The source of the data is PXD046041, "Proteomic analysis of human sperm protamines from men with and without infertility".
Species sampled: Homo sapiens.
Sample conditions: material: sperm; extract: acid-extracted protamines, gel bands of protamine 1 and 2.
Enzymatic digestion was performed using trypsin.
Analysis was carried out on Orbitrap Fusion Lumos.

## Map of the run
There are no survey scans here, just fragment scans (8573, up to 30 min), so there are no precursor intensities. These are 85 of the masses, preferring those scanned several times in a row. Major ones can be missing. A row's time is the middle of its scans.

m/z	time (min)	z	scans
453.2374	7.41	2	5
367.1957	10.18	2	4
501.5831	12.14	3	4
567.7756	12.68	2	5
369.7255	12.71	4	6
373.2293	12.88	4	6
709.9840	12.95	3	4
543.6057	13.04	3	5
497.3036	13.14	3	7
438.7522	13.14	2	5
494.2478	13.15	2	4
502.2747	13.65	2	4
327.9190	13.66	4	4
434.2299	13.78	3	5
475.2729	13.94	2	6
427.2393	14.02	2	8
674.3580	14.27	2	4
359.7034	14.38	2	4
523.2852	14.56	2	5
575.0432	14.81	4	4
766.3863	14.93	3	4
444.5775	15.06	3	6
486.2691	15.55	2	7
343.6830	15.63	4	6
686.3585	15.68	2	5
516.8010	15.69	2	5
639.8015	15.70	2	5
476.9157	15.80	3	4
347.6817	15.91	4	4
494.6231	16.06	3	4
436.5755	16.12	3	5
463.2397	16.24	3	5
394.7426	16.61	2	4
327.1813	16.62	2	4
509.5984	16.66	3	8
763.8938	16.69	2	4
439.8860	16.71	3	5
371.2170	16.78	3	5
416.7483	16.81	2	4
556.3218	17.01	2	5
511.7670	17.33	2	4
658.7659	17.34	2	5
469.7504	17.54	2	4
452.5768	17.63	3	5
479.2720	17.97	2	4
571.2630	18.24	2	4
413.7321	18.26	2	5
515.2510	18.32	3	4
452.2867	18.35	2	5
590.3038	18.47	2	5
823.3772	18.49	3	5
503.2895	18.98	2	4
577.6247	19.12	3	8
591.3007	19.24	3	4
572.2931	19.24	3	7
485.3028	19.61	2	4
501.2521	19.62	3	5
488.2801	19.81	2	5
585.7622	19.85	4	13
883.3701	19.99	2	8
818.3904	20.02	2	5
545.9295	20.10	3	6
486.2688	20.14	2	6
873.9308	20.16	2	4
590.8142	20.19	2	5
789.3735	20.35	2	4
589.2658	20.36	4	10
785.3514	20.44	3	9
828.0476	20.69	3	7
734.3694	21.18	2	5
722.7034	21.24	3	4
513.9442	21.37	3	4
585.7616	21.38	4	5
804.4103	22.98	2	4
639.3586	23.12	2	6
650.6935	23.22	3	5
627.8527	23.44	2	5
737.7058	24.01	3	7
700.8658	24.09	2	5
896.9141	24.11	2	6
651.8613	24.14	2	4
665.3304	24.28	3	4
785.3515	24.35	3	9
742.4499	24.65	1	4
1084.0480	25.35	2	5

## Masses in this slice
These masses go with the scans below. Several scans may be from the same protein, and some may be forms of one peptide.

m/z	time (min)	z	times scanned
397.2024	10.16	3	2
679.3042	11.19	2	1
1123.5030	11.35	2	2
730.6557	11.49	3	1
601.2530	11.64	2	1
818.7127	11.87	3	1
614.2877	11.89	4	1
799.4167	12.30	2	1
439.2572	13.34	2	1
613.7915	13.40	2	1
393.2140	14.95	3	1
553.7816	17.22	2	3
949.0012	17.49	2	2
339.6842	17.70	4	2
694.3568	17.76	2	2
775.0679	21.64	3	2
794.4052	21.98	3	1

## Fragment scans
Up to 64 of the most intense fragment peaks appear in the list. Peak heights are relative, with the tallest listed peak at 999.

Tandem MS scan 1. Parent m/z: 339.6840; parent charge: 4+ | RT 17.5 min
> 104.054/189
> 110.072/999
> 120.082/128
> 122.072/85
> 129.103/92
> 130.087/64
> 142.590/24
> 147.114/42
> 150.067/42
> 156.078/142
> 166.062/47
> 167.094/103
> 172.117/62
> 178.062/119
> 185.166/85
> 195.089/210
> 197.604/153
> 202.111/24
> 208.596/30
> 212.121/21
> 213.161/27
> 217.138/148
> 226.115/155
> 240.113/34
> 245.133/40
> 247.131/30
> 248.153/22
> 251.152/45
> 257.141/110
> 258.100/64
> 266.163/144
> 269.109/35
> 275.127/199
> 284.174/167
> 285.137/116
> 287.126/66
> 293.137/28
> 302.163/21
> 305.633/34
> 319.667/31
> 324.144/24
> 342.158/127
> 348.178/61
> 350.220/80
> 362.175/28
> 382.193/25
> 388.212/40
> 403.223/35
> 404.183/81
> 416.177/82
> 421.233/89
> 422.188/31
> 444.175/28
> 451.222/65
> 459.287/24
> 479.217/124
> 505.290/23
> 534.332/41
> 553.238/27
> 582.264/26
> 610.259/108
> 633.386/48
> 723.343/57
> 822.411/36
Putative peptide: GHFHMIVIHHK
Assignment confidence: very strong
From: Semenogelin-2 (SEMG2, Q02383)
Marked peaks:
> 104.054/189 (M immonium)
> 110.072/999 (H immonium)
> 120.082/128 (F immonium)
> 122.072/85 (unknown)
> 129.103/92 (y1-H2O)
> 130.087/64 (y1-NH3)
> 142.590/24 (y2++)
> 147.114/42 (y1)
> 150.067/42 (unknown)
> 156.078/142 (unknown)
> 166.062/47 (unknown)
> 167.094/103 (a2)
> 172.117/62 (unknown)
> 178.062/119 (unknown)
> 185.166/85 (int(IV-CO))
> 195.089/210 (b2)
> 197.604/153 (unknown)
> 202.111/24 (unknown)
> 208.596/30 (unknown)
> 212.121/21 (unknown)
> 213.161/27 (int(IV))
> 217.138/148 (int(MI-CO))
> 226.115/155 (unknown)
> 240.113/34 (b4++)
> 245.133/40 (int(MI))
> 247.131/30 (int(HH-CO))
> 248.153/22 (unknown)
> 251.152/45 (int(IH))
> 257.141/110 (int(HF-CO))
> 258.100/64 (unknown)
> 266.163/144 (y2-H2O)
> 269.109/35 (int(HM))
> 275.127/199 (int(HH))
> 284.174/167 (y2)
> 285.137/116 (int(HF))
> 287.126/66 (unknown)
> 293.137/28 (unknown)
> 302.163/21 (unknown)
> 305.633/34 (b5++)
> 319.667/31 (unknown)
> 324.144/24 (b3-H2O)
> 342.158/127 (b3)
> 348.178/61 (unknown)
> 350.220/80 (int(VIH))
> 362.175/28 (b6++)
> 382.193/25 (int(HMI))
> 388.212/40 (int(IHH))
> 403.223/35 (y3-H2O)
> 404.183/81 (unknown)
> 416.177/82 (int(FHM))
> 421.233/89 (y3)
> 422.188/31 (unknown)
> 444.175/28 (unknown)
> 451.222/65 (a4)
> 459.287/24 (unknown)
> 479.217/124 (b4)
> 505.290/23 (unknown)
> 534.332/41 (unknown)
> 553.238/27 (int(HFHM))
> 582.264/26 (a5)
> 610.259/108 (b5)
> 633.386/48 (y5)
> 723.343/57 (b6)
> 822.411/36 (b7)

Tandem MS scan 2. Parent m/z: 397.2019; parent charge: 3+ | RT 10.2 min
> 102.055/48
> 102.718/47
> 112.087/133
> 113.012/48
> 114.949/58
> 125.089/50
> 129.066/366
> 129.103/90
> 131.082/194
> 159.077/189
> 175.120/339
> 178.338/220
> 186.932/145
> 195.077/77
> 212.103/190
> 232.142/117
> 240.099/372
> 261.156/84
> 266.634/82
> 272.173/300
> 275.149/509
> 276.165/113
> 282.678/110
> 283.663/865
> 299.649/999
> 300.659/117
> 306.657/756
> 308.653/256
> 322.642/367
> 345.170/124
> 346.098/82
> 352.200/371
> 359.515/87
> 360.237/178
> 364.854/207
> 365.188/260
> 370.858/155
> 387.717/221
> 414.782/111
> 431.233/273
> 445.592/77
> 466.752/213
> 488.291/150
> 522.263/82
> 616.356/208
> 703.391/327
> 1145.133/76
Putative peptide: EQASASGAQKGR
Assignment confidence: very strong
From: Semenogelin-2 (SEMG2, Q02383)
Marked peaks:
> 102.055/48 (a1)
> 102.718/47 (unknown)
> 112.087/133 (R-NH3 immonium)
> 113.012/48 (unknown)
> 114.949/58 (unknown)
> 125.089/50 (unknown)
> 129.066/366 (unknown)
> 129.103/90 (unknown)
> 131.082/194 (unknown)
> 159.077/189 (unknown)
> 175.120/339 (y1)
> 178.338/220 (unknown)
> 186.932/145 (unknown)
> 195.077/77 (unknown)
> 212.103/190 (unknown)
> 232.142/117 (y2)
> 240.099/372 (b2-H2O)
> 261.156/84 (unknown)
> 266.634/82 (unknown)
> 272.173/300 (unknown)
> 275.149/509 (unknown)
> 276.165/113 (unknown)
> 282.678/110 (unknown)
> 283.663/865 (unknown)
> 299.649/999 (unknown)
> 300.659/117 (unknown)
> 306.657/756 (unknown)
> 308.653/256 (unknown)
> 322.642/367 (unknown)
> 345.170/124 (unknown)
> 346.098/82 (unknown)
> 352.200/371 (y7++)
> 359.515/87 (unknown)
> 360.237/178 (y3)
> 364.854/207 (unknown)
> 365.188/260 (unknown)
> 370.858/155 (unknown)
> 387.717/221 (y8++)
> 414.782/111 (unknown)
> 431.233/273 (y9++)
> 445.592/77 (unknown)
> 466.752/213 (y10++)
> 488.291/150 (unknown)
> 522.263/82 (y11-NH3++)
> 616.356/208 (y6)
> 703.391/327 (y7)
> 1145.133/76 (unknown)

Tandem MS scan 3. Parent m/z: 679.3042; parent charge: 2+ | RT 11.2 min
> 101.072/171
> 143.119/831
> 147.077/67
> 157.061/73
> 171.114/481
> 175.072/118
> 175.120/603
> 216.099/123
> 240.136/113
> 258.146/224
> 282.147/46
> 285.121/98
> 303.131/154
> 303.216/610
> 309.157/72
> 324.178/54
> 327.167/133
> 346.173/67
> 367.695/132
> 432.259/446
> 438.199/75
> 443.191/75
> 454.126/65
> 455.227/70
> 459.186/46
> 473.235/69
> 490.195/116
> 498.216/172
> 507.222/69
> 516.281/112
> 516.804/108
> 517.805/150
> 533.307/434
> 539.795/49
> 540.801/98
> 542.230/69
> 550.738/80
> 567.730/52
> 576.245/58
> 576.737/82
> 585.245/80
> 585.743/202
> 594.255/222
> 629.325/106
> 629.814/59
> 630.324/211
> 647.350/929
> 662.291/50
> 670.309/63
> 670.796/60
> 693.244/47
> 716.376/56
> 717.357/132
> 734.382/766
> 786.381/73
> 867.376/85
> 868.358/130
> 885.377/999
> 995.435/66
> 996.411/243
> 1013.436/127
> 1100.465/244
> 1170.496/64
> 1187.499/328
Putative peptide: GLSSQC(+47.98)SNTEKR
Assignment confidence: strong
From: Semenogelin-2 (SEMG2, Q02383)
Marked peaks:
> 101.072/171 (Q immonium)
> 143.119/831 (a2)
> 147.077/67 (int(SS-CO))
> 157.061/73 (int(SS-H2O))
> 171.114/481 (b2)
> 175.072/118 (int(SS))
> 175.120/603 (y1)
> 216.099/123 (int(SQ))
> 240.136/113 (b3-H2O)
> 258.146/224 (b3)
> 282.147/46 (unknown)
> 285.121/98 (int(SSQ-H2O))
> 303.131/154 (int(SSQ))
> 303.216/610 (y2)
> 309.157/72 (unknown)
> 324.178/54 (unknown)
> 327.167/133 (b4-H2O)
> 346.173/67 (unknown)
> 367.695/132 (y6++)
> 432.259/446 (y3)
> 438.199/75 (unknown)
> 443.191/75 (y7++)
> 454.126/65 (int(SSQC(+47.98)))
> 455.227/70 (b5-H2O)
> 459.186/46 (unknown)
> 473.235/69 (b5)
> 490.195/116 (unknown)
> 498.216/172 (y8-H2O++)
> 507.222/69 (y8++)
> 516.281/112 (y4-NH3)
> 516.804/108 (unknown)
> 517.805/150 (unknown)
> 533.307/434 (y4)
> 539.795/49 (unknown)
> 540.801/98 (unknown)
> 542.230/69 (y9-NH3++)
> 550.738/80 (y9++)
> 567.730/52 (unknown)
> 576.245/58 (unknown)
> 576.737/82 (unknown)
> 585.245/80 (y10-H2O++)
> 585.743/202 (y10-NH3++)
> 594.255/222 (y10++)
> 629.325/106 (unknown)
> 629.814/59 (unknown)
> 630.324/211 (y5-NH3)
> 647.350/929 (y5)
> 662.291/50 (unknown)
> 670.309/63 (parent-H2O++)
> 670.796/60 (parent-NH3++)
> 693.244/47 (unknown)
> 716.376/56 (y6-H2O)
> 717.357/132 (y6-NH3)
> 734.382/766 (y6)
> 786.381/73 (unknown)
> 867.376/85 (unknown)
> 868.358/130 (y7-NH3)
> 885.377/999 (y7)
> 995.435/66 (unknown)
> 996.411/243 (y8-NH3)
> 1013.436/127 (y8)
> 1100.465/244 (y9)
> 1170.496/64 (unknown)
> 1187.499/328 (y10)

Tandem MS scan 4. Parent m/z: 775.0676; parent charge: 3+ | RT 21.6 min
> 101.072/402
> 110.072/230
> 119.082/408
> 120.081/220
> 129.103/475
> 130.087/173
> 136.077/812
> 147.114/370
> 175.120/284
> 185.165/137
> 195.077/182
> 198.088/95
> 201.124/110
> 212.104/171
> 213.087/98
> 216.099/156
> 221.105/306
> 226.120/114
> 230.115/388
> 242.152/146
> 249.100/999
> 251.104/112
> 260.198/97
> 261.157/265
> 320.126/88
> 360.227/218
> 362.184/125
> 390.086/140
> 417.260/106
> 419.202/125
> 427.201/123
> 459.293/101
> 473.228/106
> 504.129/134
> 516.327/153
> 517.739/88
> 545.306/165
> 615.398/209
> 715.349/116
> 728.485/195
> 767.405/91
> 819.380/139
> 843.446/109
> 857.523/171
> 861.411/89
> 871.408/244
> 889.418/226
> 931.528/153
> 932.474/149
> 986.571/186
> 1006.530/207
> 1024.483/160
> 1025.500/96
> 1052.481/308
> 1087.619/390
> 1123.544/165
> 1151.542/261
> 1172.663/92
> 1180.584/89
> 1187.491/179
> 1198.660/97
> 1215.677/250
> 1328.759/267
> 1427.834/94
Putative peptide: not identified

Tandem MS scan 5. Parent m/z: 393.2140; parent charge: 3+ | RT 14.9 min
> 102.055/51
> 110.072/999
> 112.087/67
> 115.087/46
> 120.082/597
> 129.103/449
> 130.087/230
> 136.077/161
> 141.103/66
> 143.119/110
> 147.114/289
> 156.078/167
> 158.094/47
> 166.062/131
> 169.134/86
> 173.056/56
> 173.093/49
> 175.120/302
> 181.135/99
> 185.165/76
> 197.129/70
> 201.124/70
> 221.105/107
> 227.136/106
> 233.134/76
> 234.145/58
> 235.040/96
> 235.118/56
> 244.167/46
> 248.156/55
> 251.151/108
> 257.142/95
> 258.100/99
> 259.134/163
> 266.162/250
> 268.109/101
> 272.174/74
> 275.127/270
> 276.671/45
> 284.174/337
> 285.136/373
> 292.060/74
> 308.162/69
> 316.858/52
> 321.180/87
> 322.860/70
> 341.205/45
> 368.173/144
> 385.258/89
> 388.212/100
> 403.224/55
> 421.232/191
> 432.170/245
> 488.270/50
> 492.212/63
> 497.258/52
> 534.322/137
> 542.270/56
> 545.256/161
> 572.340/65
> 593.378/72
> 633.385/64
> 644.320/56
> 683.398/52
Relative to scan 1, the neutral mass is about 178.09 Da lighter. Recurring here: that scan's y1, y2, y3 and y5. Shifted by that mass: that scan's b5 to 432.170 (b3 here), b6 to 545.256 (b4 here), b7 to 644.320 (b5 here).
Putative peptide: FHM(+15.99)IVIHHK
Assignment confidence: very strong
From: Semenogelin-2 (SEMG2, Q02383)
Marked peaks:
> 102.055/51 (unknown)
> 110.072/999 (H immonium)
> 112.087/67 (unknown)
> 115.087/46 (unknown)
> 120.082/597 (F immonium)
> 129.103/449 (y1-H2O)
> 130.087/230 (y1-NH3)
> 136.077/161 (unknown)
> 141.103/66 (unknown)
> 143.119/110 (unknown)
> 147.114/289 (y1)
> 156.078/167 (unknown)
> 158.094/47 (unknown)
> 166.062/131 (unknown)
> 169.134/86 (unknown)
> 173.056/56 (unknown)
> 173.093/49 (unknown)
> 175.120/302 (unknown)
> 181.135/99 (unknown)
> 185.165/76 (unknown)
> 197.129/70 (unknown)
> 201.124/70 (unknown)
> 221.105/107 (unknown)
> 227.136/106 (unknown)
> 233.134/76 (unknown)
> 234.145/58 (unknown)
> 235.040/96 (unknown)
> 235.118/56 (unknown)
> 244.167/46 (unknown)
> 248.156/55 (unknown)
> 251.151/108 (int(IH))
> 257.142/95 (a2)
> 258.100/99 (unknown)
> 259.134/163 (unknown)
> 266.162/250 (y2-H2O)
> 268.109/101 (unknown)
> 272.174/74 (unknown)
> 275.127/270 (int(HH))
> 276.671/45 (unknown)
> 284.174/337 (y2)
> 285.136/373 (b2)
> 292.060/74 (unknown)
> 308.162/69 (unknown)
> 316.858/52 (unknown)
> 321.180/87 (unknown)
> 322.860/70 (unknown)
> 341.205/45 (unknown)
> 368.173/144 (b3-CH4SO)
> 385.258/89 (unknown)
> 388.212/100 (int(IHH))
> 403.224/55 (y3-H2O)
> 421.232/191 (y3)
> 432.170/245 (b3)
> 488.270/50 (unknown)
> 492.212/63 (unknown)
> 497.258/52 (int(HM(+15.99)IV))
> 534.322/137 (y4)
> 542.270/56 (unknown)
> 545.256/161 (b4)
> 572.340/65 (unknown)
> 593.378/72 (unknown)
> 633.385/64 (y5)
> 644.320/56 (b5)
> 683.398/52 (unknown)

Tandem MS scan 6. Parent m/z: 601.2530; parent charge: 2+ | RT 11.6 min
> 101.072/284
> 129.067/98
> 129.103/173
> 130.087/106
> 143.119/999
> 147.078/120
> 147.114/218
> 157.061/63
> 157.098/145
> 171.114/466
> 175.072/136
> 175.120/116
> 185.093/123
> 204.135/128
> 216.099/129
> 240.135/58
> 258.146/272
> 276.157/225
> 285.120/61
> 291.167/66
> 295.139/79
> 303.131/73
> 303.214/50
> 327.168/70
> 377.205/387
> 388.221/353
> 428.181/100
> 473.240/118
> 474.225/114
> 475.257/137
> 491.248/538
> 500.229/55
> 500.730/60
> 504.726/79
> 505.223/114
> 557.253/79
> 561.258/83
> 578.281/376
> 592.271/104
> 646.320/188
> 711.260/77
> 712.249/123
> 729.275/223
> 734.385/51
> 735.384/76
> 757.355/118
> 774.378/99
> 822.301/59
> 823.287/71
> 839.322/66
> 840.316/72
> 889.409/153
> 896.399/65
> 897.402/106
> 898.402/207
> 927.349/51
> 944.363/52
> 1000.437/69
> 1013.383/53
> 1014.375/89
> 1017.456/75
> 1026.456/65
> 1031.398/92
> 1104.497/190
Relative to scan 3, the neutral mass is about 156.10 Da lighter. Shared peaks include scan 3's b2, b3 and b5. Shifted by that mass: scan 3's y2 to 147.114 (y1 here), y3 to 276.157 (y2 here), y4 to 377.205 (y3 here), y5 to 491.248 (y4 here), y6 to 578.281 (y5 here).
Putative peptide: GLSSQC(+47.98)SNTEK
Assignment confidence: strong
From: Semenogelin-2 (SEMG2, Q02383)
Marked peaks:
> 101.072/284 (Q immonium)
> 129.067/98 (unknown)
> 129.103/173 (y1-H2O)
> 130.087/106 (y1-NH3)
> 143.119/999 (a2)
> 147.078/120 (int(SS-CO))
> 147.114/218 (y1)
> 157.061/63 (int(SS-H2O))
> 157.098/145 (unknown)
> 171.114/466 (b2)
> 175.072/136 (int(SS))
> 175.120/116 (unknown)
> 185.093/123 (unknown)
> 204.135/128 (unknown)
> 216.099/129 (int(SQ))
> 240.135/58 (b3-H2O)
> 258.146/272 (b3)
> 276.157/225 (y2)
> 285.120/61 (int(SSQ-H2O))
> 291.167/66 (unknown)
> 295.139/79 (unknown)
> 303.131/73 (int(SSQ))
> 303.214/50 (unknown)
> 327.168/70 (b4-H2O)
> 377.205/387 (y3)
> 388.221/353 (unknown)
> 428.181/100 (unknown)
> 473.240/118 (b5)
> 474.225/114 (y4-NH3)
> 475.257/137 (unknown)
> 491.248/538 (y4)
> 500.229/55 (unknown)
> 500.730/60 (unknown)
> 504.726/79 (unknown)
> 505.223/114 (unknown)
> 557.253/79 (unknown)
> 561.258/83 (y5-NH3)
> 578.281/376 (y5)
> 592.271/104 (unknown)
> 646.320/188 (unknown)
> 711.260/77 (b7)
> 712.249/123 (y6-NH3)
> 729.275/223 (y6)
> 734.385/51 (unknown)
> 735.384/76 (unknown)
> 757.355/118 (unknown)
> 774.378/99 (unknown)
> 822.301/59 (unknown)
> 823.287/71 (unknown)
> 839.322/66 (y7-H2O)
> 840.316/72 (unknown)
> 889.409/153 (unknown)
> 896.399/65 (unknown)
> 897.402/106 (unknown)
> 898.402/207 (unknown)
> 927.349/51 (unknown)
> 944.363/52 (y8)
> 1000.437/69 (unknown)
> 1013.383/53 (y9-H2O)
> 1014.375/89 (y9-NH3)
> 1017.456/75 (unknown)
> 1026.456/65 (unknown)
> 1031.398/92 (y9)
> 1104.497/190 (unknown)

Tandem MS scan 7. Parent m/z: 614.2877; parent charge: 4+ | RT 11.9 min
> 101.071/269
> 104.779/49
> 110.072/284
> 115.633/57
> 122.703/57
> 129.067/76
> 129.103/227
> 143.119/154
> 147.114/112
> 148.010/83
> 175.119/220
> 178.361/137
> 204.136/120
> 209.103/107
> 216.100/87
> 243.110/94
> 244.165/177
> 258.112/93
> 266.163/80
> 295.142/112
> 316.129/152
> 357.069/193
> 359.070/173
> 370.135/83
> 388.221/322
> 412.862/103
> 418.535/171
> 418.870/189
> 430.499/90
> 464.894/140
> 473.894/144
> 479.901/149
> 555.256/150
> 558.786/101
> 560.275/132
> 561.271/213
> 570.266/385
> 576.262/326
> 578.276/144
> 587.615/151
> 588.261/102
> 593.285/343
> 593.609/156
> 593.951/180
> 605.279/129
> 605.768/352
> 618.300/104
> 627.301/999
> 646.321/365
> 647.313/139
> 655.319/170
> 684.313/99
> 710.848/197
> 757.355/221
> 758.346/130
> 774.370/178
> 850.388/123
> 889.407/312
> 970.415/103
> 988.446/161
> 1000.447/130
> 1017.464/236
Putative peptide: HKGGQAHHGTQNPSQDQGNSPSGK
Assignment confidence: strong
From: Semenogelin-2 (SEMG2, Q02383)
Marked peaks:
> 101.071/269 (Q immonium)
> 104.779/49 (unknown)
> 110.072/284 (H immonium)
> 115.633/57 (unknown)
> 122.703/57 (unknown)
> 129.067/76 (unknown)
> 129.103/227 (y1-H2O)
> 143.119/154 (unknown)
> 147.114/112 (y1)
> 148.010/83 (unknown)
> 175.119/220 (unknown)
> 178.361/137 (unknown)
> 204.136/120 (y2)
> 209.103/107 (unknown)
> 216.100/87 (unknown)
> 243.110/94 (int(GGQ))
> 244.165/177 (unknown)
> 258.112/93 (unknown)
> 266.163/80 (b2)
> 295.142/112 (unknown)
> 316.129/152 (unknown)
> 357.069/193 (unknown)
> 359.070/173 (unknown)
> 370.135/83 (unknown)
> 388.221/322 (y4)
> 412.862/103 (unknown)
> 418.535/171 (b12+++)
> 418.870/189 (b12+++ M+1)
> 430.499/90 (unknown)
> 464.894/140 (unknown)
> 473.894/144 (unknown)
> 479.901/149 (b14+++)
> 555.256/150 (unknown)
> 558.786/101 (unknown)
> 560.275/132 (unknown)
> 561.271/213 (b11-H2O++)
> 570.266/385 (unknown)
> 576.262/326 (unknown)
> 578.276/144 (unknown)
> 587.615/151 (unknown)
> 588.261/102 (unknown)
> 593.285/343 (unknown)
> 593.609/156 (unknown)
> 593.951/180 (unknown)
> 605.279/129 (unknown)
> 605.768/352 (unknown)
> 618.300/104 (b12-H2O++)
> 627.301/999 (b12++)
> 646.321/365 (y7)
> 647.313/139 (unknown)
> 655.319/170 (unknown)
> 684.313/99 (unknown)
> 710.848/197 (unknown)
> 757.355/221 (y8-NH3)
> 758.346/130 (unknown)
> 774.370/178 (y8)
> 850.388/123 (unknown)
> 889.407/312 (y9)
> 970.415/103 (unknown)
> 988.446/161 (unknown)
> 1000.447/130 (y10-NH3)
> 1017.464/236 (y10)

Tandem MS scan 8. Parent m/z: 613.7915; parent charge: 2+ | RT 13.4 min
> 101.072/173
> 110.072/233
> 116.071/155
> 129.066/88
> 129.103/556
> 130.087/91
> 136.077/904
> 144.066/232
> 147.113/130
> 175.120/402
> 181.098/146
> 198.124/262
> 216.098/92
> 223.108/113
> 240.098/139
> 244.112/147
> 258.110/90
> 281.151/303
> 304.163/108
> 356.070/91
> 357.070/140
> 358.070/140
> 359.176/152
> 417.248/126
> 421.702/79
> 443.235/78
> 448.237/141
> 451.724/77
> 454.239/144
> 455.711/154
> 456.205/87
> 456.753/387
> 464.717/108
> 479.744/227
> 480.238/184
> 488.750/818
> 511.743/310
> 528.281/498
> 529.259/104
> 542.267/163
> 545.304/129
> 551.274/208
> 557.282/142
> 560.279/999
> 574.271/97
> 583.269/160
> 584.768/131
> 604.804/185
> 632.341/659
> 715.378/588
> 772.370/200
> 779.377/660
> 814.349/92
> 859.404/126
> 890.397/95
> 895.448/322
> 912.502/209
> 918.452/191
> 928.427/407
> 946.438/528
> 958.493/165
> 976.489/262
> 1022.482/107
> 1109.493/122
Putative peptide: GRTQGGSQSSYV
Assignment confidence: very strong
From: Semenogelin-2 (SEMG2, Q02383)
Marked peaks:
> 101.072/173 (Q immonium)
> 110.072/233 (unknown)
> 116.071/155 (unknown)
> 129.066/88 (unknown)
> 129.103/556 (unknown)
> 130.087/91 (unknown)
> 136.077/904 (Y immonium)
> 144.066/232 (unknown)
> 147.113/130 (unknown)
> 175.120/402 (unknown)
> 181.098/146 (unknown)
> 198.124/262 (unknown)
> 216.098/92 (unknown)
> 223.108/113 (unknown)
> 240.098/139 (unknown)
> 244.112/147 (unknown)
> 258.110/90 (unknown)
> 281.151/303 (y2)
> 304.163/108 (unknown)
> 356.070/91 (unknown)
> 357.070/140 (unknown)
> 358.070/140 (unknown)
> 359.176/152 (unknown)
> 417.248/126 (unknown)
> 421.702/79 (unknown)
> 443.235/78 (b4)
> 448.237/141 (unknown)
> 451.724/77 (unknown)
> 454.239/144 (unknown)
> 455.711/154 (unknown)
> 456.205/87 (unknown)
> 456.753/387 (unknown)
> 464.717/108 (b10-H2O++)
> 479.744/227 (unknown)
> 480.238/184 (unknown)
> 488.750/818 (unknown)
> 511.743/310 (unknown)
> 528.281/498 (unknown)
> 529.259/104 (unknown)
> 542.267/163 (unknown)
> 545.304/129 (unknown)
> 551.274/208 (unknown)
> 557.282/142 (b6)
> 560.279/999 (unknown)
> 574.271/97 (unknown)
> 583.269/160 (y5)
> 584.768/131 (unknown)
> 604.804/185 (unknown)
> 632.341/659 (unknown)
> 715.378/588 (unknown)
> 772.370/200 (b8)
> 779.377/660 (unknown)
> 814.349/92 (unknown)
> 859.404/126 (b9)
> 890.397/95 (unknown)
> 895.448/322 (unknown)
> 912.502/209 (unknown)
> 918.452/191 (unknown)
> 928.427/407 (b10-H2O)
> 946.438/528 (b10)
> 958.493/165 (unknown)
> 976.489/262 (unknown)
> 1022.482/107 (unknown)
> 1109.493/122 (b11)

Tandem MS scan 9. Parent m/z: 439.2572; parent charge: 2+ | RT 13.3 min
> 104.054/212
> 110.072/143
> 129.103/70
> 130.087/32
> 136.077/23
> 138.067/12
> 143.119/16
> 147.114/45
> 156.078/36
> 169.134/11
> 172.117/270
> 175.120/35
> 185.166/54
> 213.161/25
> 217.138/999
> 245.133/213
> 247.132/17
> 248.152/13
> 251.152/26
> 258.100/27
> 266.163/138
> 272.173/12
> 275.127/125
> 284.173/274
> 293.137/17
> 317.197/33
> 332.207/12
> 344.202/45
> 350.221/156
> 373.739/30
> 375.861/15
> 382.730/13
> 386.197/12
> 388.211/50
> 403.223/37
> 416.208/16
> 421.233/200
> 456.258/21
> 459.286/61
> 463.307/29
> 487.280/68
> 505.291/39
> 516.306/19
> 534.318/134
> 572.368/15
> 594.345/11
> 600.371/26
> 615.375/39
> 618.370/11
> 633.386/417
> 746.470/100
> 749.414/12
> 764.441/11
Compared with scan 1, the neutral mass is about 478.21 Da lighter. The peaks in common include scan 1's y1, y2, y3 and y5. Shifted by that mass: scan 1's b6 to 245.133 (b2 here), b7 to 344.202 (b3 here).
Putative peptide: MIVIHHK
Assignment confidence: very strong
From: Semenogelin-2 (SEMG2, Q02383)
Marked peaks:
> 104.054/212 (M immonium)
> 110.072/143 (H immonium)
> 129.103/70 (y1-H2O)
> 130.087/32 (y1-NH3)
> 136.077/23 (unknown)
> 138.067/12 (unknown)
> 143.119/16 (unknown)
> 147.114/45 (y1)
> 156.078/36 (unknown)
> 169.134/11 (unknown)
> 172.117/270 (unknown)
> 175.120/35 (unknown)
> 185.166/54 (int(IV-CO))
> 213.161/25 (int(IV))
> 217.138/999 (a2)
> 245.133/213 (b2)
> 247.132/17 (int(HH-CO))
> 248.152/13 (unknown)
> 251.152/26 (int(IH))
> 258.100/27 (unknown)
> 266.163/138 (y2-H2O)
> 272.173/12 (unknown)
> 275.127/125 (int(HH))
> 284.173/274 (y2)
> 293.137/17 (unknown)
> 317.197/33 (y5++)
> 332.207/12 (unknown)
> 344.202/45 (b3)
> 350.221/156 (int(VIH))
> 373.739/30 (y6++)
> 375.861/15 (unknown)
> 382.730/13 (unknown)
> 386.197/12 (unknown)
> 388.211/50 (int(IHH))
> 403.223/37 (y3-H2O)
> 416.208/16 (unknown)
> 421.233/200 (y3)
> 456.258/21 (unknown)
> 459.286/61 (unknown)
> 463.307/29 (int(IVIH))
> 487.280/68 (int(VIHH))
> 505.291/39 (unknown)
> 516.306/19 (y4-H2O)
> 534.318/134 (y4)
> 572.368/15 (unknown)
> 594.345/11 (b5)
> 600.371/26 (unknown)
> 615.375/39 (unknown)
> 618.370/11 (unknown)
> 633.386/417 (y5)
> 746.470/100 (y6)
> 749.414/12 (unknown)
> 764.441/11 (unknown)

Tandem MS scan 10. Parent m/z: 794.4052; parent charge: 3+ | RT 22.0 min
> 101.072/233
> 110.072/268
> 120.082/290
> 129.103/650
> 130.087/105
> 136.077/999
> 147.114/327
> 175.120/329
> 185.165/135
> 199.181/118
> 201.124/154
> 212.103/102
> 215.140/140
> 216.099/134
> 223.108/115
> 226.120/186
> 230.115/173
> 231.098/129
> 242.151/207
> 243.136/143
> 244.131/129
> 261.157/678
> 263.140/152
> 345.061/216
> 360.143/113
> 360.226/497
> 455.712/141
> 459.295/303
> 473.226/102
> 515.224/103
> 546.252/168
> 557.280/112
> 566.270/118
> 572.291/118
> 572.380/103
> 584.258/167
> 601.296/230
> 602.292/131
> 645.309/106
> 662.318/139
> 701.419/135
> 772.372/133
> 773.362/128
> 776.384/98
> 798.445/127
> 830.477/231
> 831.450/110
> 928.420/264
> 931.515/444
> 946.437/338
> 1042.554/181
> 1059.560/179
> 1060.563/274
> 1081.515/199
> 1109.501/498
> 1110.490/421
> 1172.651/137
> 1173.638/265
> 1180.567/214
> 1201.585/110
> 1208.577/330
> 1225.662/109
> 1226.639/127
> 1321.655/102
Against scan 8, the neutral mass is about 1154.63 Da heavier. Shared peaks include that scan's b6, b8, b10 and b11.
Putative peptide: GRTQGGSQSSYVLQ(+0.98)TEELVVNK
Assignment confidence: moderate
Also possible: GRTQGGSQSSYVLQTEELVVNK at M+1 - very weak
The 1 Da shift has two readings: isotope or deamidation.
From: Semenogelin-2 (SEMG2, Q02383)
Marked peaks under the best match:
> 101.072/233 (Q immonium)
> 110.072/268 (unknown)
> 120.082/290 (unknown)
> 129.103/650 (y1-H2O)
> 130.087/105 (y1-NH3)
> 136.077/999 (Y immonium)
> 147.114/327 (y1)
> 175.120/329 (unknown)
> 185.165/135 (unknown)
> 199.181/118 (unknown)
> 201.124/154 (unknown)
> 212.103/102 (int(TQ-H2O))
> 215.140/140 (int(LQ(+0.98)-CO))
> 216.099/134 (int(SQ))
> 223.108/115 (unknown)
> 226.120/186 (unknown)
> 230.115/173 (int(TQ))
> 231.098/129 (int(Q(+0.98)T))
> 242.151/207 (unknown)
> 243.136/143 (int(LQ(+0.98)))
> 244.131/129 (y2-NH3)
> 261.157/678 (y2)
> 263.140/152 (int(YV))
> 345.061/216 (unknown)
> 360.143/113 (int(Q(+0.98)TE))
> 360.226/497 (y3)
> 455.712/141 (unknown)
> 459.295/303 (y4)
> 473.226/102 (int(LQ(+0.98)TE))
> 515.224/103 (unknown)
> 546.252/168 (b11-H2O++)
> 557.280/112 (b6)
> 566.270/118 (unknown)
> 572.291/118 (unknown)
> 572.380/103 (y5)
> 584.258/167 (unknown)
> 601.296/230 (unknown)
> 602.292/131 (unknown)
> 645.309/106 (unknown)
> 662.318/139 (unknown)
> 701.419/135 (y6)
> 772.372/133 (b8)
> 773.362/128 (unknown)
> 776.384/98 (b15++)
> 798.445/127 (unknown)
> 830.477/231 (y7)
> 831.450/110 (unknown)
> 928.420/264 (b10-H2O)
> 931.515/444 (y8)
> 946.437/338 (b10)
> 1042.554/181 (y9-H2O)
> 1059.560/179 (unknown)
> 1060.563/274 (y9)
> 1081.515/199 (a11)
> 1109.501/498 (b11)
> 1110.490/421 (unknown)
> 1172.651/137 (unknown)
> 1173.638/265 (y10)
> 1180.567/214 (unknown)
> 1201.585/110 (unknown)
> 1208.577/330 (b12)
> 1225.662/109 (unknown)
> 1226.639/127 (unknown)
> 1321.655/102 (b13)

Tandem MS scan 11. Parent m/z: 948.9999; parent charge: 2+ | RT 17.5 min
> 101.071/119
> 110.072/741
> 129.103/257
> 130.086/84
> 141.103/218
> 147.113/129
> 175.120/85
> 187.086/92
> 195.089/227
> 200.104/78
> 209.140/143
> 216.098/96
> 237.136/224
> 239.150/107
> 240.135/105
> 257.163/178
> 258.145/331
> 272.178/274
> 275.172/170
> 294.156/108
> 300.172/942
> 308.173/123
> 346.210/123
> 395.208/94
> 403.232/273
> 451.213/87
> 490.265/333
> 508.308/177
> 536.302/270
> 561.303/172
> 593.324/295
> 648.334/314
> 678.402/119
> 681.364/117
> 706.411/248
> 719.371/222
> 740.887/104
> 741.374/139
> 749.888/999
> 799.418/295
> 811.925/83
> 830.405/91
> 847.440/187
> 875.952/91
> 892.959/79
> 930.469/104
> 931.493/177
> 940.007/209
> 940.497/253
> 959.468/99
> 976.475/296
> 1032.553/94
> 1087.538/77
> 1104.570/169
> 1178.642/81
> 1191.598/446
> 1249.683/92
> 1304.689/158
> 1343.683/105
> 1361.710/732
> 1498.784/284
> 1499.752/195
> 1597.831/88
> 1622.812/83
Putative peptide: LWVHGLSKEQASASGAQK
Assignment confidence: very strong
From: Semenogelin-2 (SEMG2, Q02383)
Marked peaks:
> 101.071/119 (Q immonium)
> 110.072/741 (H immonium)
> 129.103/257 (y1-H2O)
> 130.086/84 (y1-NH3)
> 141.103/218 (unknown)
> 147.113/129 (y1)
> 175.120/85 (unknown)
> 187.086/92 (unknown)
> 195.089/227 (int(HG))
> 200.104/78 (int(QA))
> 209.140/143 (int(VH-CO))
> 216.098/96 (int(ASG))
> 237.136/224 (int(VH))
> 239.150/107 (unknown)
> 240.135/105 (unknown)
> 257.163/178 (y2-H2O)
> 258.145/331 (y2-NH3)
> 272.178/274 (a2)
> 275.172/170 (y2)
> 294.156/108 (int(VHG))
> 300.172/942 (b2)
> 308.173/123 (int(HGL))
> 346.210/123 (y3)
> 395.208/94 (int(HGLS))
> 403.232/273 (y4)
> 451.213/87 (unknown)
> 490.265/333 (y5)
> 508.308/177 (a4)
> 536.302/270 (b4)
> 561.303/172 (y6)
> 593.324/295 (b5)
> 648.334/314 (y7)
> 678.402/119 (unknown)
> 681.364/117 (y14++)
> 706.411/248 (b6)
> 719.371/222 (y8)
> 740.887/104 (y15-H2O++)
> 741.374/139 (y15-NH3++)
> 749.888/999 (y15++)
> 799.418/295 (y16++)
> 811.925/83 (b16++)
> 830.405/91 (y9-NH3)
> 847.440/187 (y9)
> 875.952/91 (b17++)
> 892.959/79 (unknown)
> 930.469/104 (unknown)
> 931.493/177 (unknown)
> 940.007/209 (parent-H2O++)
> 940.497/253 (parent-NH3++)
> 959.468/99 (unknown)
> 976.475/296 (y10)
> 1032.553/94 (unknown)
> 1087.538/77 (y11-NH3)
> 1104.570/169 (y11)
> 1178.642/81 (b10)
> 1191.598/446 (y12)
> 1249.683/92 (b11)
> 1304.689/158 (y13)
> 1343.683/105 (unknown)
> 1361.710/732 (y14)
> 1498.784/284 (y15)
> 1499.752/195 (unknown)
> 1597.831/88 (y16)
> 1622.812/83 (unknown)

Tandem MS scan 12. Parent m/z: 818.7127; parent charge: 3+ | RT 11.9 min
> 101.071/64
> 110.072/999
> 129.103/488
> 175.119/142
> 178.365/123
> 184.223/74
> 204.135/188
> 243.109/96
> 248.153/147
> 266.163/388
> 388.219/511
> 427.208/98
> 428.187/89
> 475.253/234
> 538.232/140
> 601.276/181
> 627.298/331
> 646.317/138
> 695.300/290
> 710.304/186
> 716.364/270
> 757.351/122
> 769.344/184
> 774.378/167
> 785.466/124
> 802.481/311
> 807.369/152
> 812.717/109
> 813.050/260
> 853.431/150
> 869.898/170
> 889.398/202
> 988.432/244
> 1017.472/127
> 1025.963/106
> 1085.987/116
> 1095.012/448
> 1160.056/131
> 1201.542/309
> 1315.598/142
The same neutral mass as scan 7, at another charge and at about the same time. Shared peaks include scan 7's b2, b12++, y2, y4, y7, y8, y9 and y10.
Putative peptide: HKGGQAHHGTQNPSQDQGNSPSGK
Assignment confidence: very strong
From: Semenogelin-2 (SEMG2, Q02383)
Marked peaks:
> 101.071/64 (Q immonium)
> 110.072/999 (H immonium)
> 129.103/488 (y1-H2O)
> 175.119/142 (unknown)
> 178.365/123 (unknown)
> 184.223/74 (unknown)
> 204.135/188 (y2)
> 243.109/96 (int(QN))
> 248.153/147 (b2-H2O)
> 266.163/388 (b2)
> 388.219/511 (y4)
> 427.208/98 (b8++)
> 428.187/89 (unknown)
> 475.253/234 (y5)
> 538.232/140 (unknown)
> 601.276/181 (y12++)
> 627.298/331 (b12++)
> 646.317/138 (y7)
> 695.300/290 (unknown)
> 710.304/186 (unknown)
> 716.364/270 (b7)
> 757.351/122 (y8-NH3)
> 769.344/184 (unknown)
> 774.378/167 (y8)
> 785.466/124 (unknown)
> 802.481/311 (unknown)
> 807.369/152 (unknown)
> 812.717/109 (parent-H2O+++)
> 813.050/260 (parent-NH3+++)
> 853.431/150 (b8)
> 869.898/170 (y17++)
> 889.398/202 (y9)
> 988.432/244 (unknown)
> 1017.472/127 (y10)
> 1025.963/106 (unknown)
> 1085.987/116 (y22-H2O++)
> 1095.012/448 (unknown)
> 1160.056/131 (unknown)
> 1201.542/309 (y12)
> 1315.598/142 (y13)

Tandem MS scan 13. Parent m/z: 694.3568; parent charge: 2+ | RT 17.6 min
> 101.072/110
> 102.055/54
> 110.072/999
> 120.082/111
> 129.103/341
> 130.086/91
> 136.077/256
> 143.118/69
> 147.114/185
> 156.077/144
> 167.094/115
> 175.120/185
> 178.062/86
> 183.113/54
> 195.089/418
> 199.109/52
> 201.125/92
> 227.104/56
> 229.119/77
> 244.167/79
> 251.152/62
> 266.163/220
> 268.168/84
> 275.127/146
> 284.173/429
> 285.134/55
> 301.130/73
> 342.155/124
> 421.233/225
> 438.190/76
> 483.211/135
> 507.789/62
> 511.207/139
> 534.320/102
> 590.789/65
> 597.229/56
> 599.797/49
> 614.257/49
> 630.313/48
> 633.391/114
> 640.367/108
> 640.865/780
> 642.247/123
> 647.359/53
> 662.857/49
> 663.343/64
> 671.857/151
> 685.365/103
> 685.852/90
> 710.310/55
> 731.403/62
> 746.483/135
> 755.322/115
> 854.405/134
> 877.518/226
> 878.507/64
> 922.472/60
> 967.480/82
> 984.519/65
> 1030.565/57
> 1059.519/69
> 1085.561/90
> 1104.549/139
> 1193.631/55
Against scan 1, this peptide measures about 31.99 Da heavier. Recurring here: scan 1's b2, b3, y1, y2, y3 and y5. Shifted by that mass: that scan's b5 to 642.247, b6 to 755.322, b7 to 854.405.
Putative peptide: GHFH(+15.99)M(+15.99)IVIHHK
Assignment confidence: moderate
From: Semenogelin-2 (SEMG2, Q02383), if the peptide is right
Marked peaks:
> 101.072/110 (unknown)
> 102.055/54 (unknown)
> 110.072/999 (H immonium)
> 120.082/111 (F immonium)
> 129.103/341 (y1-H2O)
> 130.086/91 (y1-NH3)
> 136.077/256 (unknown)
> 143.118/69 (unknown)
> 147.114/185 (y1)
> 156.077/144 (unknown)
> 167.094/115 (a2)
> 175.120/185 (unknown)
> 178.062/86 (unknown)
> 183.113/54 (unknown)
> 195.089/418 (b2)
> 199.109/52 (unknown)
> 201.125/92 (unknown)
> 227.104/56 (unknown)
> 229.119/77 (unknown)
> 244.167/79 (unknown)
> 251.152/62 (int(IH))
> 266.163/220 (y2-H2O)
> 268.168/84 (unknown)
> 275.127/146 (int(HH))
> 284.173/429 (y2)
> 285.134/55 (int(HF))
> 301.130/73 (int(FH(+15.99)))
> 342.155/124 (b3)
> 421.233/225 (y3)
> 438.190/76 (int(HFH(+15.99)))
> 483.211/135 (unknown)
> 507.789/62 (unknown)
> 511.207/139 (unknown)
> 534.320/102 (y4)
> 590.789/65 (unknown)
> 597.229/56 (unknown)
> 599.797/49 (unknown)
> 614.257/49 (a5)
> 630.313/48 (unknown)
> 633.391/114 (y5)
> 640.367/108 (unknown)
> 640.865/780 (unknown)
> 642.247/123 (b5)
> 647.359/53 (unknown)
> 662.857/49 (unknown)
> 663.343/64 (unknown)
> 671.857/151 (unknown)
> 685.365/103 (parent-H2O++)
> 685.852/90 (parent-NH3++)
> 710.310/55 (unknown)
> 731.403/62 (unknown)
> 746.483/135 (y6)
> 755.322/115 (b6)
> 854.405/134 (b7)
> 877.518/226 (unknown)
> 878.507/64 (unknown)
> 922.472/60 (unknown)
> 967.480/82 (b8)
> 984.519/65 (unknown)
> 1030.565/57 (unknown)
> 1059.519/69 (unknown)
> 1085.561/90 (unknown)
> 1104.549/139 (b9)
> 1193.631/55 (y9)

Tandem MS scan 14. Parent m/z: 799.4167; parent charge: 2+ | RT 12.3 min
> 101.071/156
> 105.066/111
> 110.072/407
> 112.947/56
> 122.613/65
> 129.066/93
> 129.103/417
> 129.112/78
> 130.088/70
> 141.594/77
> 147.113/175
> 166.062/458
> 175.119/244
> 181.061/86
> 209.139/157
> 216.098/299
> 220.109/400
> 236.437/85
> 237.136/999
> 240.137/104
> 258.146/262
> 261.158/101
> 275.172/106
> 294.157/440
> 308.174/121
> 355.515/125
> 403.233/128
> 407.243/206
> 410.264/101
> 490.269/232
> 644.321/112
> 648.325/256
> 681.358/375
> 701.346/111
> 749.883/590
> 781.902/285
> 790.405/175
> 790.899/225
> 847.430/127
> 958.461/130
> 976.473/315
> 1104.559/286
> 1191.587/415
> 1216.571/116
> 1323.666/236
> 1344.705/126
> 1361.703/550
Against scan 11, the neutral mass is about 299.17 Da lighter. The peaks in common include that scan's y7, y9, y10, y11, y12, y14, y14++ and y15++. Shifted by that mass: scan 11's b4 to 237.136 (b2 here), b5 to 294.157 (b3 here), b6 to 407.243 (b4 here).
Putative peptide: VHGLSKEQASASGAQK
Assignment confidence: very strong
From: Semenogelin-2 (SEMG2, Q02383)
Marked peaks:
> 101.071/156 (Q immonium)
> 105.066/111 (unknown)
> 110.072/407 (H immonium)
> 112.947/56 (unknown)
> 122.613/65 (unknown)
> 129.066/93 (int(GA))
> 129.103/417 (y1-H2O)
> 129.112/78 (unknown)
> 130.088/70 (y1-NH3)
> 141.594/77 (unknown)
> 147.113/175 (y1)
> 166.062/458 (unknown)
> 175.119/244 (unknown)
> 181.061/86 (unknown)
> 209.139/157 (a2)
> 216.098/299 (int(ASG))
> 220.109/400 (unknown)
> 236.437/85 (unknown)
> 237.136/999 (b2)
> 240.137/104 (unknown)
> 258.146/262 (y2-NH3)
> 261.158/101 (unknown)
> 275.172/106 (y2)
> 294.157/440 (b3)
> 308.174/121 (int(HGL))
> 355.515/125 (unknown)
> 403.233/128 (y4)
> 407.243/206 (b4)
> 410.264/101 (unknown)
> 490.269/232 (y5)
> 644.321/112 (unknown)
> 648.325/256 (y7)
> 681.358/375 (y14++)
> 701.346/111 (unknown)
> 749.883/590 (y15++)
> 781.902/285 (unknown)
> 790.405/175 (parent-H2O++)
> 790.899/225 (parent-NH3++)
> 847.430/127 (y9)
> 958.461/130 (y10-H2O)
> 976.473/315 (y10)
> 1104.559/286 (y11)
> 1191.587/415 (y12)
> 1216.571/116 (unknown)
> 1323.666/236 (b14)
> 1344.705/126 (unknown)
> 1361.703/550 (y14)

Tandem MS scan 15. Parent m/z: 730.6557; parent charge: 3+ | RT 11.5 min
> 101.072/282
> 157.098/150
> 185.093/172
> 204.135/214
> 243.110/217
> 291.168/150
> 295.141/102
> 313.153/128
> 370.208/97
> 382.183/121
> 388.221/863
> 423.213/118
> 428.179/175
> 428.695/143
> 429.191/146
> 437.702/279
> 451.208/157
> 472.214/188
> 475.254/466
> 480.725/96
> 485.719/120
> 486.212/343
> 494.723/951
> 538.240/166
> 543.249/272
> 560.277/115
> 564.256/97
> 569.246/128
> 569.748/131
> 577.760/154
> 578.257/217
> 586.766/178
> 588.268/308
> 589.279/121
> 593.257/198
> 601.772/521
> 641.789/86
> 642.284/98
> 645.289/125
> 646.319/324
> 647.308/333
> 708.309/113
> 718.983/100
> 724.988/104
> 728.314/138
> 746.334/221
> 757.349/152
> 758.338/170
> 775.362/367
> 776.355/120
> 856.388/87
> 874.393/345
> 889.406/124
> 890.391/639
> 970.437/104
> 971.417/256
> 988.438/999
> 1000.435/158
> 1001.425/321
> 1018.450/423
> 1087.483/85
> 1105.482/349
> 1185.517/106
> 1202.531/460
Against scan 12, the neutral mass is about 264.17 Da lighter. Recurring here: scan 12's y2, y4 and y5.
Putative peptide: GGQAHHGTQNPSQDQGN(+0.98)SPSGK
Assignment confidence: moderate
Also possible: GGQAHHGTQNPSQDQ(+0.98)GNSPSGK - very weak
The peaks do not settle the modification site.
From: Semenogelin-2 (SEMG2, Q02383)
Marked peaks under the best match:
> 101.072/282 (Q immonium)
> 157.098/150 (int(PS-CO))
> 185.093/172 (int(PS))
> 204.135/214 (y2)
> 243.110/217 (b3)
> 291.168/150 (y3)
> 295.141/102 (int(PSQ-H2O))
> 313.153/128 (int(PSQ))
> 370.208/97 (y4-H2O)
> 382.183/121 (unknown)
> 388.221/863 (y4)
> 423.213/118 (a5)
> 428.179/175 (int(PSQD))
> 428.695/143 (b9-H2O++)
> 429.191/146 (b9-NH3++)
> 437.702/279 (b9++)
> 451.208/157 (b5)
> 472.214/188 (unknown)
> 475.254/466 (y5)
> 480.725/96 (unknown)
> 485.719/120 (b10-H2O++)
> 486.212/343 (b10-NH3++)
> 494.723/951 (b10++)
> 538.240/166 (unknown)
> 543.249/272 (b11++)
> 560.277/115 (unknown)
> 564.256/97 (unknown)
> 569.246/128 (unknown)
> 569.748/131 (unknown)
> 577.760/154 (b12-H2O++)
> 578.257/217 (b12-NH3++)
> 586.766/178 (b12++)
> 588.268/308 (b6)
> 589.279/121 (unknown)
> 593.257/198 (y12-NH3++)
> 601.772/521 (y12++)
> 641.789/86 (b13-H2O++)
> 642.284/98 (b13-NH3++)
> 645.289/125 (b7)
> 646.319/324 (unknown)
> 647.308/333 (y7)
> 708.309/113 (b14++)
> 718.983/100 (unknown)
> 724.988/104 (parent-NH3+++)
> 728.314/138 (unknown)
> 746.334/221 (b8)
> 757.349/152 (y8-H2O)
> 758.338/170 (y8-NH3)
> 775.362/367 (y8)
> 776.355/120 (unknown)
> 856.388/87 (b9-H2O)
> 874.393/345 (b9)
> 889.406/124 (unknown)
> 890.391/639 (y9)
> 970.437/104 (b10-H2O)
> 971.417/256 (b10-NH3)
> 988.438/999 (b10)
> 1000.435/158 (y10-H2O)
> 1001.425/321 (y10-NH3)
> 1018.450/423 (y10)
> 1087.483/85 (unknown)
> 1105.482/349 (y11)
> 1185.517/106 (y12-NH3)
> 1202.531/460 (y12)

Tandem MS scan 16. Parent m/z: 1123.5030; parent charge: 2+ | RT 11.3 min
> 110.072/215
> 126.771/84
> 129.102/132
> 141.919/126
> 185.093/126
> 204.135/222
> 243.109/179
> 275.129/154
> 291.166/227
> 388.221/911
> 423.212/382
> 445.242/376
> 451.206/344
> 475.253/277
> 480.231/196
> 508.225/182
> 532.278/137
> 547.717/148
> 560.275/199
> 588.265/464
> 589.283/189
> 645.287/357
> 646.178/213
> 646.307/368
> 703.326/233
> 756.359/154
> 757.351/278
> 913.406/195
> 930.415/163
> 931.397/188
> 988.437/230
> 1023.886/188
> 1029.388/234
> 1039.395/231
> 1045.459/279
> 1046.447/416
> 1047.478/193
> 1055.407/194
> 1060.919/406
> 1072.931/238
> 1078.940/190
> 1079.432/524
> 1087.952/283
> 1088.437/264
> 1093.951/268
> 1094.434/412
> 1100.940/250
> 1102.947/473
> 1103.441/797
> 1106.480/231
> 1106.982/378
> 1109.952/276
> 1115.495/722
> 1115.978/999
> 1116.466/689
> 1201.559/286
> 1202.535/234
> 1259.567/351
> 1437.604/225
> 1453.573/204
Putative peptide: GGQAHH(+57.02)GTQNPSQDQGNSPSGK
Assignment confidence: very weak
Also possible: GGQAH(+57.02)HGTQNPSQDQGNSPSGK - very weak
The peaks do not settle the modification site.
From: Semenogelin-2 (SEMG2, Q02383), if the peptide is right
Marked peaks under the best match:
> 110.072/215 (H immonium)
> 126.771/84 (unknown)
> 129.102/132 (y1-H2O)
> 141.919/126 (unknown)
> 185.093/126 (unknown)
> 204.135/222 (y2)
> 243.109/179 (b3)
> 275.129/154 (unknown)
> 291.166/227 (y3)
> 388.221/911 (y4)
> 423.212/382 (a5)
> 445.242/376 (unknown)
> 451.206/344 (b5)
> 475.253/277 (y5)
> 480.231/196 (unknown)
> 508.225/182 (unknown)
> 532.278/137 (unknown)
> 547.717/148 (unknown)
> 560.275/199 (unknown)
> 588.265/464 (unknown)
> 589.283/189 (unknown)
> 645.287/357 (b6)
> 646.178/213 (unknown)
> 646.307/368 (y7)
> 703.326/233 (unknown)
> 756.359/154 (y8-H2O)
> 757.351/278 (y8-NH3)
> 913.406/195 (b9-H2O)
> 930.415/163 (unknown)
> 931.397/188 (unknown)
> 988.437/230 (unknown)
> 1023.886/188 (unknown)
> 1029.388/234 (unknown)
> 1039.395/231 (unknown)
> 1045.459/279 (b10)
> 1046.447/416 (unknown)
> 1047.478/193 (unknown)
> 1055.407/194 (unknown)
> 1060.919/406 (unknown)
> 1072.931/238 (unknown)
> 1078.940/190 (unknown)
> 1079.432/524 (unknown)
> 1087.952/283 (unknown)
> 1088.437/264 (unknown)
> 1093.951/268 (unknown)
> 1094.434/412 (unknown)
> 1100.940/250 (unknown)
> 1102.947/473 (unknown)
> 1103.441/797 (unknown)
> 1106.480/231 (unknown)
> 1106.982/378 (unknown)
> 1109.952/276 (unknown)
> 1115.495/722 (unknown)
> 1115.978/999 (unknown)
> 1116.466/689 (unknown)
> 1201.559/286 (y12)
> 1202.535/234 (unknown)
> 1259.567/351 (unknown)
> 1437.604/225 (unknown)
> 1453.573/204 (unknown)

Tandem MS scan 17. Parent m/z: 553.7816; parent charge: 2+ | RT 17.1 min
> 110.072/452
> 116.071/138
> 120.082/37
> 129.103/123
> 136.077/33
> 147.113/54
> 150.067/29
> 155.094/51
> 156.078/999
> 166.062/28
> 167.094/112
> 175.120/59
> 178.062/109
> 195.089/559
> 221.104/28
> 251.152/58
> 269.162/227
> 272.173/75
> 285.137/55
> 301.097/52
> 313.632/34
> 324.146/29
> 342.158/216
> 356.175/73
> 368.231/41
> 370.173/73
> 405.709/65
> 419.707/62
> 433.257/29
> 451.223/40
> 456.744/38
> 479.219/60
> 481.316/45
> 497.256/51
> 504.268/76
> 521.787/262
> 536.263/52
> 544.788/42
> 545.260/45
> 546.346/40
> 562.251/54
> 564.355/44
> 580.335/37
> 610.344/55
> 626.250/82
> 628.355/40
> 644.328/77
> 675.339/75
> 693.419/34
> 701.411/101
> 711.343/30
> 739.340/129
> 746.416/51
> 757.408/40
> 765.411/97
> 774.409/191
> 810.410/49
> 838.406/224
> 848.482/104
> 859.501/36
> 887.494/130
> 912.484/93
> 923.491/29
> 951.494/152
Against scan 1, this peptide measures about 249.16 Da lighter. Shared peaks include that scan's b2, b3 and b4.
Putative peptide: GHFHM(+15.99)IVIH
Assignment confidence: very strong
From: Semenogelin-2 (SEMG2, Q02383)
Marked peaks:
> 110.072/452 (H immonium)
> 116.071/138 (unknown)
> 120.082/37 (F immonium)
> 129.103/123 (unknown)
> 136.077/33 (unknown)
> 147.113/54 (unknown)
> 150.067/29 (unknown)
> 155.094/51 (unknown)
> 156.078/999 (y1)
> 166.062/28 (unknown)
> 167.094/112 (a2)
> 175.120/59 (unknown)
> 178.062/109 (unknown)
> 195.089/559 (b2)
> 221.104/28 (unknown)
> 251.152/58 (y2-H2O)
> 269.162/227 (y2)
> 272.173/75 (unknown)
> 285.137/55 (int(HF))
> 301.097/52 (unknown)
> 313.632/34 (b5++)
> 324.146/29 (b3-H2O)
> 342.158/216 (b3)
> 356.175/73 (unknown)
> 368.231/41 (y3)
> 370.173/73 (b6++)
> 405.709/65 (unknown)
> 419.707/62 (b7++)
> 433.257/29 (unknown)
> 451.223/40 (a4)
> 456.744/38 (y7++)
> 479.219/60 (b4)
> 481.316/45 (y4)
> 497.256/51 (int(HM(+15.99)IV))
> 504.268/76 (unknown)
> 521.787/262 (parent-CH4SO++)
> 536.263/52 (unknown)
> 544.788/42 (unknown)
> 545.260/45 (int(FHM(+15.99)I))
> 546.346/40 (unknown)
> 562.251/54 (unknown)
> 564.355/44 (y5-CH4SO)
> 580.335/37 (unknown)
> 610.344/55 (unknown)
> 626.250/82 (b5)
> 628.355/40 (y5)
> 644.328/77 (unknown)
> 675.339/75 (b6-CH4SO)
> 693.419/34 (unknown)
> 701.411/101 (y6-CH4SO)
> 711.343/30 (a6)
> 739.340/129 (b6)
> 746.416/51 (unknown)
> 757.408/40 (unknown)
> 765.411/97 (y6)
> 774.409/191 (b7-CH4SO)
> 810.410/49 (a7)
> 838.406/224 (b7)
> 848.482/104 (y7-CH4SO)
> 859.501/36 (unknown)
> 887.494/130 (b8-CH4SO)
> 912.484/93 (y7)
> 923.491/29 (a8)
> 951.494/152 (b8)

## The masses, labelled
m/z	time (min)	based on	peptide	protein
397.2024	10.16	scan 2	EQASASGAQKGR	SEMG2
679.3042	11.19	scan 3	GLSSQC(+47.98)SNTEKR	SEMG2
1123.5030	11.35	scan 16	GGQAHH(+57.02)GTQNPSQDQGNSPSGK (only a guess)	SEMG2, if the peptide is right
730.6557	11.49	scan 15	GGQAHHGTQNPSQDQGN(+0.98)SPSGK (site uncertain)	SEMG2
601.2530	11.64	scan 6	GLSSQC(+47.98)SNTEK	SEMG2
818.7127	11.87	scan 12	HKGGQAHHGTQNPSQDQGNSPSGK	SEMG2
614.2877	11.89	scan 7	HKGGQAHHGTQNPSQDQGNSPSGK	SEMG2
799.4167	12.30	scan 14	VHGLSKEQASASGAQK	SEMG2
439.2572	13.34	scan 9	MIVIHHK	SEMG2
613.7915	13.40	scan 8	GRTQGGSQSSYV	SEMG2
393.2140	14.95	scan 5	FHM(+15.99)IVIHHK	SEMG2
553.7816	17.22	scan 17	GHFHM(+15.99)IVIH	SEMG2
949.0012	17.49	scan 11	LWVHGLSKEQASASGAQK	SEMG2
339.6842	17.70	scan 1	GHFHMIVIHHK	SEMG2
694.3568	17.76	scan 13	GHFH(+15.99)M(+15.99)IVIHHK (uncertain)	SEMG2, if the peptide is right
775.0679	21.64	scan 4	not assigned	-
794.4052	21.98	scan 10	GRTQGGSQSSYVLQ(+0.98)TEELVVNK (uncertain)	SEMG2

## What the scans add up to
- Scans 1, 2, 3, 5, 6, 7, 8, 9, 10, 11, 12, 14, 15 and 17: 13 peptides of Semenogelin-2 (SEMG2, Q02383). These scans cover residues 121-205 of its 582 residues. Scans 13 and 16 may belong here too.